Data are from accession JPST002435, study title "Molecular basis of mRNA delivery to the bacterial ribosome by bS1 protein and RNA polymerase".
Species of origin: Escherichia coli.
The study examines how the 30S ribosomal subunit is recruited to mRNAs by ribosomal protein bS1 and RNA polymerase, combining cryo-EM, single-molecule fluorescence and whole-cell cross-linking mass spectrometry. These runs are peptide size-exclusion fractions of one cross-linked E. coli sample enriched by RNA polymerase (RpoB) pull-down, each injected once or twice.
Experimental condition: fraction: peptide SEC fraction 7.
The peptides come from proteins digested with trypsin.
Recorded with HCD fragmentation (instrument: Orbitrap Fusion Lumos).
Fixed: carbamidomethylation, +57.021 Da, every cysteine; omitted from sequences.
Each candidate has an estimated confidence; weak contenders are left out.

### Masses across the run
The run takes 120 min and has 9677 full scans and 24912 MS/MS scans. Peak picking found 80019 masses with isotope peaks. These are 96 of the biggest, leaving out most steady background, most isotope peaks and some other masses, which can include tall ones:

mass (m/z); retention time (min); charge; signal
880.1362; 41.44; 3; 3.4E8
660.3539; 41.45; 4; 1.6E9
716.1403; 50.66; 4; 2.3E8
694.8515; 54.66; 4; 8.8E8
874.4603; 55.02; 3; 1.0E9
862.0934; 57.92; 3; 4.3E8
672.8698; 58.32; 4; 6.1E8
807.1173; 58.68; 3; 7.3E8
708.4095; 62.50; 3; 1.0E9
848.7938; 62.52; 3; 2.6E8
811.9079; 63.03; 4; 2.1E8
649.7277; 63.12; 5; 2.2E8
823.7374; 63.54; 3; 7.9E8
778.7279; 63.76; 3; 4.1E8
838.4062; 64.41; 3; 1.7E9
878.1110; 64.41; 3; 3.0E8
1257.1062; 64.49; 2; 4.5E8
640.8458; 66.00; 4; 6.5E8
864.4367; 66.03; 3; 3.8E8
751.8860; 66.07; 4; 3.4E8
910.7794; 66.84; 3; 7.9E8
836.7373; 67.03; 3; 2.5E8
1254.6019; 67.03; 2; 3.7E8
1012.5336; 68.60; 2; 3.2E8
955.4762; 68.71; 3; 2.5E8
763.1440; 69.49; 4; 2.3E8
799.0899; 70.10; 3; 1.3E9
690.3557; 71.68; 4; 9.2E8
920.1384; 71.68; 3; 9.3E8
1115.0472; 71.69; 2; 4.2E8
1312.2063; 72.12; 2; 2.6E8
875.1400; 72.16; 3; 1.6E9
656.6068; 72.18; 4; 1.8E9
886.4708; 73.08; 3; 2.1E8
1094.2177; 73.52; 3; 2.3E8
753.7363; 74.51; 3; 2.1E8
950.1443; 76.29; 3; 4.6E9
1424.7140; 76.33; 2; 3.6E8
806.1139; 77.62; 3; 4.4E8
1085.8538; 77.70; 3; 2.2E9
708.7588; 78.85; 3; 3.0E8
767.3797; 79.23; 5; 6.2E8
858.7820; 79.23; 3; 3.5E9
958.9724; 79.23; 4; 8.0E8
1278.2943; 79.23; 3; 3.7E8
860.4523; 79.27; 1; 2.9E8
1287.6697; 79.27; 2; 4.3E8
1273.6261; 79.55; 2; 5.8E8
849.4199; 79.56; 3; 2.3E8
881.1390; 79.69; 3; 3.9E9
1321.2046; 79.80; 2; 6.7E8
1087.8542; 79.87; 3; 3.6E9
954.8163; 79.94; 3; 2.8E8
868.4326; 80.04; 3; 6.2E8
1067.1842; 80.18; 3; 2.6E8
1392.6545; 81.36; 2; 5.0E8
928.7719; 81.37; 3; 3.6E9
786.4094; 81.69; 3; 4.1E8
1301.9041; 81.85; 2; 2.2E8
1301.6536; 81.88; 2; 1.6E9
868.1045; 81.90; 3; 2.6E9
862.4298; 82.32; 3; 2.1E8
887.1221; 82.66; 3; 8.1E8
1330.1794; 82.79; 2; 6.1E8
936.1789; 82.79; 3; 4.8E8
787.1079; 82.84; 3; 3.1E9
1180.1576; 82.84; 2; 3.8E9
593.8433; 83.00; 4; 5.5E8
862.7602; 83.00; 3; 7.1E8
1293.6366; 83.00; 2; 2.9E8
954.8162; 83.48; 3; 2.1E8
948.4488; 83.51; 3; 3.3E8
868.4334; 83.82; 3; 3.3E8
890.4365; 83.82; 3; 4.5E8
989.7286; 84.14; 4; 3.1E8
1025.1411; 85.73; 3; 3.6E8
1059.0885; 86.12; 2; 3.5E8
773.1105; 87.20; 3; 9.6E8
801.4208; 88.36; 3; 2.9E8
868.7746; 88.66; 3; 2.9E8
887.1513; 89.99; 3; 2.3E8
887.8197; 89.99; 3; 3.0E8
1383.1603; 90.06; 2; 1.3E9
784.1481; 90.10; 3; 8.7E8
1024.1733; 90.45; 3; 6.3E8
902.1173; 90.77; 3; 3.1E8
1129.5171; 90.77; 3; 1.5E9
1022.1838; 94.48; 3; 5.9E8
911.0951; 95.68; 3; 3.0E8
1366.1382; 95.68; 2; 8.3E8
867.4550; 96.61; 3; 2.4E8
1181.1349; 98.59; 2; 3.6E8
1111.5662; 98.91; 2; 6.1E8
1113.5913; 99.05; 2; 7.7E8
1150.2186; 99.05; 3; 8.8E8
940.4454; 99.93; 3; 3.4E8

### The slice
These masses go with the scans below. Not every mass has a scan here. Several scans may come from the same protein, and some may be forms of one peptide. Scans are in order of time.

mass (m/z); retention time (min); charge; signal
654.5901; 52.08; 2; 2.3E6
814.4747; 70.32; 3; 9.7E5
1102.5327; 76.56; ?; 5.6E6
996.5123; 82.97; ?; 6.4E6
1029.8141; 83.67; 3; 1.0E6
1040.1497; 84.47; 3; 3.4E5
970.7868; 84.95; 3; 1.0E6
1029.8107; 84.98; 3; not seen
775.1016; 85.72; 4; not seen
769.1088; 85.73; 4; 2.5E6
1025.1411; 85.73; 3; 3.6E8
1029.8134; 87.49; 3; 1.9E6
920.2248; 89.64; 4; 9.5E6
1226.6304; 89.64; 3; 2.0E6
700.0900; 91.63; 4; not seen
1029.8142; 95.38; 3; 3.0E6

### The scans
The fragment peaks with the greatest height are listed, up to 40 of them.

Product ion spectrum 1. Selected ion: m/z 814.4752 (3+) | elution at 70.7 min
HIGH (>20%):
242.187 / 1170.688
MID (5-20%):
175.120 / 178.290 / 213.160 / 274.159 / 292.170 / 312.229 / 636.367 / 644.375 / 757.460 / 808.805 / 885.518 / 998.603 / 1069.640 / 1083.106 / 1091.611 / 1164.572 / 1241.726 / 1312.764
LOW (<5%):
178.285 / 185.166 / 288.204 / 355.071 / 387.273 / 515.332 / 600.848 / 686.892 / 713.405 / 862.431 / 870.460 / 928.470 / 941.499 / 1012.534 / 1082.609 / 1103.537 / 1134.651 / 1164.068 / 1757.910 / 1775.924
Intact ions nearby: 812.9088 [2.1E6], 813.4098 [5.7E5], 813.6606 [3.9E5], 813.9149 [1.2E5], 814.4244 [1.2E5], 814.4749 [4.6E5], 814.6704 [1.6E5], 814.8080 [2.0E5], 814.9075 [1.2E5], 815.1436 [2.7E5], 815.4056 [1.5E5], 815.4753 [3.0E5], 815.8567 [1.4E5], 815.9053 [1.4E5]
What each peak is: 175.120 y1, 288.204 y2, 387.273 y3, 515.332 y4, 644.375 y5, 757.460 y6, 885.518 y7, 998.603 y8, 1069.640 y9, 1170.688 y10, 1241.726 y11, 1312.764 y12, 312.229 int. VLV
Call: SQ(+0.98)KVLVICAKAATALQLEQVLR isolated at M+1 [likely, 70%]; else SQKVLVICAKAATALQLEQVLR isolated at M+2 [unlikely, 20%]
Protein: RNA polymerase-associated protein RapA (rapA, P60241)

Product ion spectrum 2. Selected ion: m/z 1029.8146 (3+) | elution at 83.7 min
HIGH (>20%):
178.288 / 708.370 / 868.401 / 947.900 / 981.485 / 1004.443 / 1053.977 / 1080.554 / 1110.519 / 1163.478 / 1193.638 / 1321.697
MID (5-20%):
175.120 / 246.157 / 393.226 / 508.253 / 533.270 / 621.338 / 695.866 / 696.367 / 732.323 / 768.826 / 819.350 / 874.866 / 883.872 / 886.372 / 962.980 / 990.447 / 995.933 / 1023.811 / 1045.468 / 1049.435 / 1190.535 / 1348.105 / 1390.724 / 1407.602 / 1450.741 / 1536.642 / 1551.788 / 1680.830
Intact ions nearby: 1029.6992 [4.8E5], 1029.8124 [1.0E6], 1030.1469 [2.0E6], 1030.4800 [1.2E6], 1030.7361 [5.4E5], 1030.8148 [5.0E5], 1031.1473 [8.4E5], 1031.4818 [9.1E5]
What each peak is: no ion series assigned
Call: unassigned

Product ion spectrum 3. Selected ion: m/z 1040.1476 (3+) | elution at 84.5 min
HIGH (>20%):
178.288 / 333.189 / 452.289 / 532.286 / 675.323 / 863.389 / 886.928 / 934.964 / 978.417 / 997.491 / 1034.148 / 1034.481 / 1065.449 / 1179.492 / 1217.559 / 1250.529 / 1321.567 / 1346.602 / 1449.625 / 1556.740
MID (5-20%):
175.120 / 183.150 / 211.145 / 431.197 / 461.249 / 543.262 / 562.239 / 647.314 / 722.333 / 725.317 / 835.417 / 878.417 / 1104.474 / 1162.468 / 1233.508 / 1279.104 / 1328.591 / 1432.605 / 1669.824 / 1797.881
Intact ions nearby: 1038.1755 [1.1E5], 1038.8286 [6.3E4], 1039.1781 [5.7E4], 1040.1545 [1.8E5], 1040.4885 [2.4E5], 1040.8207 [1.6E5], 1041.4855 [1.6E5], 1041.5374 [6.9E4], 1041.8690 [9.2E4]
What each peak is: 175.120 y1, 333.189 y3, 461.249 y4, 532.286 y5, 647.314 y6, 863.389 y8, 978.417 y9, 1065.449 y10, 1179.492 y11, 1250.529 y12, 1321.567 y13, 1449.625 y14, 725.317 y14²⁺, 886.928 y17²⁺, 1279.104 y24²⁺, 431.197 b4, 562.239 b5, 675.323 b6, 1104.474 b10, 1217.559 b11, 1346.602 b12, 1556.740 b14, 1669.824 b15, 1797.881 b16, 1162.468 y11-NH3, 1233.508 y12-NH3, 1432.605 y14-NH3, 878.417 y17-NH3²⁺, 1328.591 b12-H2O, 1034.148 p-H2O³⁺, 1034.481 p-NH3³⁺, 183.150 int. PL-CO, 211.145 int. PL, 452.289 int. PLLQ
Call: MLGEMIGEQDIEPLLQAANSDSEDAQSAR [confident, 99%]
Protein: RNA polymerase-associated protein RapA (rapA, P60241)

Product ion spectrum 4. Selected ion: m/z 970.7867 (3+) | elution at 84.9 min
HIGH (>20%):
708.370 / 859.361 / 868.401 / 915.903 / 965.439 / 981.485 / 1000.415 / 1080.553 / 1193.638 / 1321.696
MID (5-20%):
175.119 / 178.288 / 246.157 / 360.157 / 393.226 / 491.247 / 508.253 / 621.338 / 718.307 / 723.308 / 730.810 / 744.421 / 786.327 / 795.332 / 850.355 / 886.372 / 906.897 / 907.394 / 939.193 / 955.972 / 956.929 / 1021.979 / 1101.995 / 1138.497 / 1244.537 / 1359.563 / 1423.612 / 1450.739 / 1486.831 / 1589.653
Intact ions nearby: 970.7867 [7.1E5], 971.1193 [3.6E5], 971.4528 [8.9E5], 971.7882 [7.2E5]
What each peak is: 175.119 y1, 246.157 y2, 393.226 y3, 508.253 y4, 621.338 y5, 708.370 y6, 868.401 y7, 981.485 y8, 491.247 y8²⁺, 1080.553 y9, 1193.638 y10, 1321.696 y11, 1450.739 y12, 955.972 y16²⁺, 723.308 b7, 886.372 b8, 1000.415 b9, 1244.537 b11, 1359.563 b12, 730.810 b13²⁺, 1589.653 b14, 795.332 b14²⁺, 859.361 b15²⁺, 915.903 b16²⁺, 965.439 b17²⁺, 1021.979 b18²⁺, 1101.995 b19²⁺, 786.327 b14-H2O²⁺, 850.355 b15-H2O²⁺, 906.897 b16-H2O²⁺, 907.394 b16-NH3²⁺, 956.929 b17-NH3²⁺, 360.157 int. PFD, 718.307 int. PFDTEQ
Call: AEAQHDAYNPFDTEQLVICSLDFAR [confident, 99%]
Protein: RNA polymerase-associated protein RapA (rapA, P60241)

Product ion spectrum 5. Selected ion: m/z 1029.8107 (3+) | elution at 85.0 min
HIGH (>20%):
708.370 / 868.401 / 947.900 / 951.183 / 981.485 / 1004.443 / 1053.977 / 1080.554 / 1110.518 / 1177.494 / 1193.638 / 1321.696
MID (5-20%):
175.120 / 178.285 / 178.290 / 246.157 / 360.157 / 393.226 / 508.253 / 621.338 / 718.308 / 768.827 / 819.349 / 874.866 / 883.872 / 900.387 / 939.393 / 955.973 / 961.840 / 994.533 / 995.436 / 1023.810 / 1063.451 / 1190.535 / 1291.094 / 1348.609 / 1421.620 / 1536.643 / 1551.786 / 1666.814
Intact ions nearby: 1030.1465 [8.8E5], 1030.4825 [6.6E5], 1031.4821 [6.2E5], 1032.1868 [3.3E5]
What each peak is: no ion series assigned
Call: unknown

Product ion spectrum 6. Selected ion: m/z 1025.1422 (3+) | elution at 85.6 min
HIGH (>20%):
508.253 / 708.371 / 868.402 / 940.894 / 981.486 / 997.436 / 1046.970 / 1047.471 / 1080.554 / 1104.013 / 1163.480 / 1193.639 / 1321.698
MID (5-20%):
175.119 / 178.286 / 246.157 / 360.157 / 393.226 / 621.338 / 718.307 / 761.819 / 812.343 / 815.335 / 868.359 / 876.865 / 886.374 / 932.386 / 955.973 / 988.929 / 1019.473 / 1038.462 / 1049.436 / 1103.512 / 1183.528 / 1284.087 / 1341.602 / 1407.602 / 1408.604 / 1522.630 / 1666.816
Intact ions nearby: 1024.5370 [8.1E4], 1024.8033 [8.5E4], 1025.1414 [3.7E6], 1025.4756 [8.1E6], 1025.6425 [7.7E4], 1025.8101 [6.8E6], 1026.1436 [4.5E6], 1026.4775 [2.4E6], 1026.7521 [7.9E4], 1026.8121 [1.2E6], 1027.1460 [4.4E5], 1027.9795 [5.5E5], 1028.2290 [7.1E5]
Relative to scan 4, the neutral mass is about 163.07 Da heavier. Recurring here: scan 4's y5, y6, y7, y8, y9, y10, y11 and y16²⁺. Moved by the same mass: scan 4's b7 to 886.374 (b8 here), b8 to 1049.436 (b9 here), b9 to 1163.480 (b10 here), b11 to 1407.602 (b12 here), b12 to 1522.630 (b13 here).
What each peak is: 175.119 y1, 246.157 y2, 393.226 y3, 508.253 y4, 621.338 y5, 708.371 y6, 868.402 y7, 981.486 y8, 1080.554 y9, 1193.639 y10, 1321.698 y11, 1666.816 y14, 955.973 y16²⁺, 815.335 b7, 886.374 b8, 1049.436 b9, 1163.480 b10, 1407.602 b12, 1522.630 b13, 761.819 b13²⁺, 812.343 b14²⁺, 876.865 b15²⁺, 940.894 b16²⁺, 997.436 b17²⁺, 1046.970 b18²⁺, 1103.512 b19²⁺, 1183.528 b20²⁺, 868.359 b8-H2O, 932.386 b16-NH3²⁺, 988.929 b17-NH3²⁺, 1038.462 b18-NH3²⁺, 1019.473 p-NH3³⁺, 360.157 int. PFD, 718.307 int. PFDTEQ, 1047.471 b18²⁺ 13C, 1104.013 b19²⁺ 13C, 1408.604 b12 13C
Call: YAEAQHDAYNPFDTEQLVICSLDFAR [confident, 99%]
Protein: RNA polymerase-associated protein RapA (rapA, P60241)

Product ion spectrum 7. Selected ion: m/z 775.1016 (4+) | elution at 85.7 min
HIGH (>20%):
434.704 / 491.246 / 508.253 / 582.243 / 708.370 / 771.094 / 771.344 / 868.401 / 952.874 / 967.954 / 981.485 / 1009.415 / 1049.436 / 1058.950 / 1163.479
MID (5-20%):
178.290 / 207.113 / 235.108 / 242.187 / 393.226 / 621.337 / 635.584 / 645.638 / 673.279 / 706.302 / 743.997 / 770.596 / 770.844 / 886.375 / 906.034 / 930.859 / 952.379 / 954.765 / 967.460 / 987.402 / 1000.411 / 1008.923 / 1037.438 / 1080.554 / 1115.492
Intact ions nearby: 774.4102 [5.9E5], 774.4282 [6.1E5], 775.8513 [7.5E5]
What each peak is: 393.226 y3, 508.253 y4, 621.337 y5, 708.370 y6, 868.401 y7, 434.704 y7²⁺, 981.485 y8, 491.246 y8²⁺, 1080.554 y9, 967.954 y16²⁺, 235.108 b2, 886.375 b8, 1049.436 b9, 1163.479 b10, 582.243 b10²⁺, 952.874 b16²⁺, 1009.415 b17²⁺, 1058.950 b18²⁺, 1115.492 b19²⁺, 1000.411 b17-H2O²⁺, 207.113 a2, 770.596 p-H2O⁴⁺, 770.844 p-NH3⁴⁺, 771.094 p-NH3⁴⁺ 13C, 771.344 p-NH3⁴⁺ 13C2
Call: YAEAQHDAYNPFDTEQLVICSLDFAR with an aluminium ion in place of three protons (+23.958 Da); the site is not settled [possible, 40%]; else another sequence or form [possible, 60%]
Protein: RNA polymerase-associated protein RapA (rapA, P60241), if the peptide is right

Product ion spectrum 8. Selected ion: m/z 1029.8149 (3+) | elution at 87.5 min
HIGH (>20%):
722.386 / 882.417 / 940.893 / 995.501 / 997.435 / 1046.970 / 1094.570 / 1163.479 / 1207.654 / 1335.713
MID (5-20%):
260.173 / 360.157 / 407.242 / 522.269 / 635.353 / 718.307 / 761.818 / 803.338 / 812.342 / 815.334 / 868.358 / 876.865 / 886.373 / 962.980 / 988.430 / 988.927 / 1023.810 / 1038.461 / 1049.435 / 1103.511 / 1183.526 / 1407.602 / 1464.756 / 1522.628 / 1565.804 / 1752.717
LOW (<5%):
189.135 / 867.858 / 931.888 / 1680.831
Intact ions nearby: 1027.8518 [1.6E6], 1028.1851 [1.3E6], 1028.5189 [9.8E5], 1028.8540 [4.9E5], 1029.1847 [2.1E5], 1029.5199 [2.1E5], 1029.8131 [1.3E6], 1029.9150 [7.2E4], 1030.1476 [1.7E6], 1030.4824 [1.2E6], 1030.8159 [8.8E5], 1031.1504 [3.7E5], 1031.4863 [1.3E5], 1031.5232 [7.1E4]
Against scan 6, this peptide measures about 14.02 Da heavier. Recurring here: scan 6's b13²⁺, b14²⁺, b15²⁺, b16²⁺, b17²⁺, b18²⁺, b19²⁺ and b20²⁺. Shifted by that mass: scan 6's y1 to 189.135, y2 to 260.173, y3 to 407.242, y4 to 522.269, y5 to 635.353.
What each peak is: 189.135 y1, 260.173 y2, 407.242 y3, 522.269 y4, 635.353 y5, 722.386 y6, 882.417 y7, 995.501 y8, 1094.570 y9, 1207.654 y10, 1335.713 y11, 1464.756 y12, 1565.804 y13, 1680.831 y14, 962.980 y16²⁺, 815.334 b7, 886.373 b8, 1049.435 b9, 1163.479 b10, 1407.602 b12, 1522.628 b13, 761.818 b13²⁺, 812.342 b14²⁺, 1752.717 b15, 876.865 b15²⁺, 940.893 b16²⁺, 997.435 b17²⁺, 1046.970 b18²⁺, 1103.511 b19²⁺, 1183.526 b20²⁺, 868.358 b8-H2O, 803.338 b14-H2O²⁺, 867.858 b15-H2O²⁺, 931.888 b16-H2O²⁺, 988.430 b17-H2O²⁺, 988.927 b17-NH3²⁺, 1038.461 b18-NH3²⁺, 1023.810 p-H2O³⁺, 360.157 int. PFD, 718.307 int. PFDTEQ
Call: YAEAQHDAYNPFDTEQLVICSLDFAR(+14.02) [probable, 90%]
Protein: RNA polymerase-associated protein RapA (rapA, P60241)

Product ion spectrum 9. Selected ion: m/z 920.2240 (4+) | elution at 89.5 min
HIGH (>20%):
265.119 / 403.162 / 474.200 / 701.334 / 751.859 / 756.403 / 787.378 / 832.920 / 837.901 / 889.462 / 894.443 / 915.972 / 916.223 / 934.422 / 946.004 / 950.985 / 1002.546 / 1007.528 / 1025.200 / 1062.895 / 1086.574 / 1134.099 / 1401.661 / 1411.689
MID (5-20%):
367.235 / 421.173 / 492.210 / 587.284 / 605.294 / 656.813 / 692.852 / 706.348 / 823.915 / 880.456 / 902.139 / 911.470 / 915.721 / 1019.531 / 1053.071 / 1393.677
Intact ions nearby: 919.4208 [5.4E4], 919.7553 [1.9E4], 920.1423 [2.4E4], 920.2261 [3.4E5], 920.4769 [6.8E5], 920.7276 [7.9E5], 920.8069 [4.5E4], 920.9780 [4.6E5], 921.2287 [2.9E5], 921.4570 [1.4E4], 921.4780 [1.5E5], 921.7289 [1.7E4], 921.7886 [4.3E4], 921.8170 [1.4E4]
What each peak is: 934.422 y8, 1401.661 y12, 701.334 y12²⁺, 751.859 y13²⁺, 787.378 y14²⁺, 837.901 y15²⁺, 894.443 y16²⁺, 950.985 y17²⁺, 1007.528 y18²⁺, 1134.099 y21²⁺, 756.403 y21³⁺, 1025.200 y28³⁺, 1062.895 y29³⁺, 1086.574 y30³⁺, 421.173 b3, 492.210 b4, 605.294 b5, 656.813 b11²⁺, 1411.689 b12, 706.348 b12²⁺, 832.920 b15²⁺, 889.462 b16²⁺, 946.004 b17²⁺, 1002.546 b18²⁺, 1053.071 b19²⁺, 403.162 b3-H2O, 474.200 b4-H2O, 587.284 b5-H2O, 1393.677 b12-H2O, 823.915 b15-H2O²⁺, 880.456 b16-H2O²⁺, 265.119 a2, 915.721 p-H2O⁴⁺, 915.972 p-NH3⁴⁺, 367.235 int. PGVL, 916.223 p-NH3⁴⁺ 13C
Call: EYQAIEQLAEHVPGVLLLTATPEQLGMESHFAR [probable, 90%]
Protein: RNA polymerase-associated protein RapA (rapA, P60241)

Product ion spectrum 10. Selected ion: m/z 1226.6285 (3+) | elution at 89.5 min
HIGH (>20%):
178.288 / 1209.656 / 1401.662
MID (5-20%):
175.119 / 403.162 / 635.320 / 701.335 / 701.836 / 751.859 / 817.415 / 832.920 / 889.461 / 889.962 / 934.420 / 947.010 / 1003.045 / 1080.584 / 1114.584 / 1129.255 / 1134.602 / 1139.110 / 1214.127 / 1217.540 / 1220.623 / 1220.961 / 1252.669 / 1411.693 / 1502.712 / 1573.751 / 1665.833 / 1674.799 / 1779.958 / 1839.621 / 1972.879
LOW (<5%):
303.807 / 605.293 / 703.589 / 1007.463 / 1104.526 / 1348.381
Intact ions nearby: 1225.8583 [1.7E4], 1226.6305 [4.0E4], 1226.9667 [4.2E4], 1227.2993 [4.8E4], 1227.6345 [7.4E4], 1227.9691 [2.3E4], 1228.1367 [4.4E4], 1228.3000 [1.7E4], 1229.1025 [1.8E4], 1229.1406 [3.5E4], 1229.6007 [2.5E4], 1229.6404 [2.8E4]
The same neutral mass as scan 9, in a different charge state and at about the same time. Shared peaks include scan 9's b5, b12, b15²⁺, b16²⁺, y8, y12, y12²⁺ and y13²⁺.
What each peak is: 175.119 y1, 934.420 y8, 1401.662 y12, 701.335 y12²⁺, 1502.712 y13, 751.859 y13²⁺, 1573.751 y14, 1674.799 y15, 1129.255 y31³⁺, 605.293 b5, 1411.693 b12, 832.920 b15²⁺, 889.461 b16²⁺, 1139.110 b21²⁺, 403.162 b3-H2O, 1220.623 p-H2O³⁺, 1220.961 p-NH3³⁺, 701.836 y12²⁺ 13C, 889.962 b16²⁺ 13C
Call: EYQAIEQLAEHVPGVLLLTATPEQLGMESHFAR [probable, 90%]
Protein: RNA polymerase-associated protein RapA (rapA, P60241)

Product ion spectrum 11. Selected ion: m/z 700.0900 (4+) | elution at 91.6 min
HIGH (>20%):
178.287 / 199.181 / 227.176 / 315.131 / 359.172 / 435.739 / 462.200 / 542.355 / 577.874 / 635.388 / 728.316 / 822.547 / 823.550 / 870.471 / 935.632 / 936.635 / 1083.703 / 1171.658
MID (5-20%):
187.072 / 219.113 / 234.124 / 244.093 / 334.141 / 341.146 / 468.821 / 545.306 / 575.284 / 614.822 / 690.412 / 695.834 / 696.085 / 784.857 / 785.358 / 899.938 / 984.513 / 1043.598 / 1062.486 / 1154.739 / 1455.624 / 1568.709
What each peak is: 545.306 y4, 870.471 y7, 435.739 y7²⁺, 984.513 y8, 614.822 y10²⁺, 1062.486 b9, 1455.624 b12, 728.316 b12²⁺, 1568.709 b13, 784.857 b13²⁺, 234.124 a2, 359.172 int. PFN, 785.358 b13²⁺ 13C
Call: NFQFASHMVMFDLPFNPDLLEQR isolated at M+1 [probable, 90%]
Protein: RNA polymerase-associated protein RapA (rapA, P60241)

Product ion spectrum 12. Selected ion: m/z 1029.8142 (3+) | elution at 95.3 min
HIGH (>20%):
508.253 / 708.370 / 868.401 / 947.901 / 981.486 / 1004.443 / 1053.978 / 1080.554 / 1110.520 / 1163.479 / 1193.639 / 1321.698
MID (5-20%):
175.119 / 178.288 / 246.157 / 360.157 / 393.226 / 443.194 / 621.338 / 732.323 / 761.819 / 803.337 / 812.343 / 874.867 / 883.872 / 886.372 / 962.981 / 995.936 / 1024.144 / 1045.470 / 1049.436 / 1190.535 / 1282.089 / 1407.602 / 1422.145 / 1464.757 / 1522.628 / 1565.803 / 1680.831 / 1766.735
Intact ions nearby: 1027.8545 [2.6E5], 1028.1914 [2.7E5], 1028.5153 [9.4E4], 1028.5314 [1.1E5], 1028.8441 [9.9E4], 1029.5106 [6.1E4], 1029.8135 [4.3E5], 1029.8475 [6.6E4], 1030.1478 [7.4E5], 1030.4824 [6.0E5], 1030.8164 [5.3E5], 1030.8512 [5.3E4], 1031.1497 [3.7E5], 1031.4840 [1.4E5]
The same precursor as scan 8, but 8 min later. A modification may sit on another residue here, which would move the fragments between the two sites. The peaks in common include scan 8's b12, b13, b13²⁺, b14²⁺, y12, y13, y14 and y16²⁺.
What each peak is: 175.119 y1, 246.157 y2, 393.226 y3, 508.253 y4, 621.338 y5, 708.370 y6, 868.401 y7, 981.486 y8, 1080.554 y9, 1193.639 y10, 1321.698 y11, 1464.757 y12, 1565.803 y13, 1680.831 y14, 962.981 y16²⁺, 886.372 b8, 1049.436 b9, 1163.479 b10, 1407.602 b12, 1522.628 b13, 761.819 b13²⁺, 812.343 b14²⁺, 1766.735 b15, 883.872 b15²⁺, 947.901 b16²⁺, 1004.443 b17²⁺, 1053.978 b18²⁺, 1110.520 b19²⁺, 1190.535 b20²⁺, 803.337 b14-H2O²⁺, 874.867 b15-H2O²⁺, 995.936 b17-NH3²⁺, 1045.470 b18-NH3²⁺, 1282.089 b22-NH3²⁺, 1024.144 p-NH3³⁺, 360.157 int. PFD, 732.323 int. PFDTE(+14.02)Q
Call: YAEAQHDAYNPFDTE(+14.02)QLVICSLDFAR [probable, 90%]
Protein: RNA polymerase-associated protein RapA (rapA, P60241)

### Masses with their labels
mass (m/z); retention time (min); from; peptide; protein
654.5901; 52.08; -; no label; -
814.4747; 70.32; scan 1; SQ(+0.98)KVLVICAKAATALQLEQVLR isolated at M+1 (uncertain); rapA
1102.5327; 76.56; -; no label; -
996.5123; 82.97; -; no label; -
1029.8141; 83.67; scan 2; no label; -
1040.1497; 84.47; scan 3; MLGEMIGEQDIEPLLQAANSDSEDAQSAR; rapA
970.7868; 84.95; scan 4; AEAQHDAYNPFDTEQLVICSLDFAR; rapA
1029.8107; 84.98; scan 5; no label; -
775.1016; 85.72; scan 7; YAEAQHDAYNPFDTEQLVICSLDFAR with an aluminium ion in place of three protons (+23.958 Da) (unlocalised) (only a guess); rapA, if the peptide is right
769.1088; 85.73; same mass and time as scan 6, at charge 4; YAEAQHDAYNPFDTEQLVICSLDFAR; rapA
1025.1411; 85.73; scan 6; YAEAQHDAYNPFDTEQLVICSLDFAR; rapA
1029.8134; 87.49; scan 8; YAEAQHDAYNPFDTEQLVICSLDFAR(+14.02); rapA
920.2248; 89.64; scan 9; EYQAIEQLAEHVPGVLLLTATPEQLGMESHFAR; rapA
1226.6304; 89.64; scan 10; EYQAIEQLAEHVPGVLLLTATPEQLGMESHFAR; rapA
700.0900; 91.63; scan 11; NFQFASHMVMFDLPFNPDLLEQR isolated at M+1; rapA
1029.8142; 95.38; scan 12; YAEAQHDAYNPFDTE(+14.02)QLVICSLDFAR; rapA

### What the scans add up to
- Scans 1, 3, 4, 6, 8, 9, 10, 11 and 12: 6 peptides of RNA polymerase-associated protein RapA (rapA, P60241). These scans cover residues 235-260, 295-327, 372-400, 503-524 and 571-593 of its 968 residues. Scan 7 may belong here too.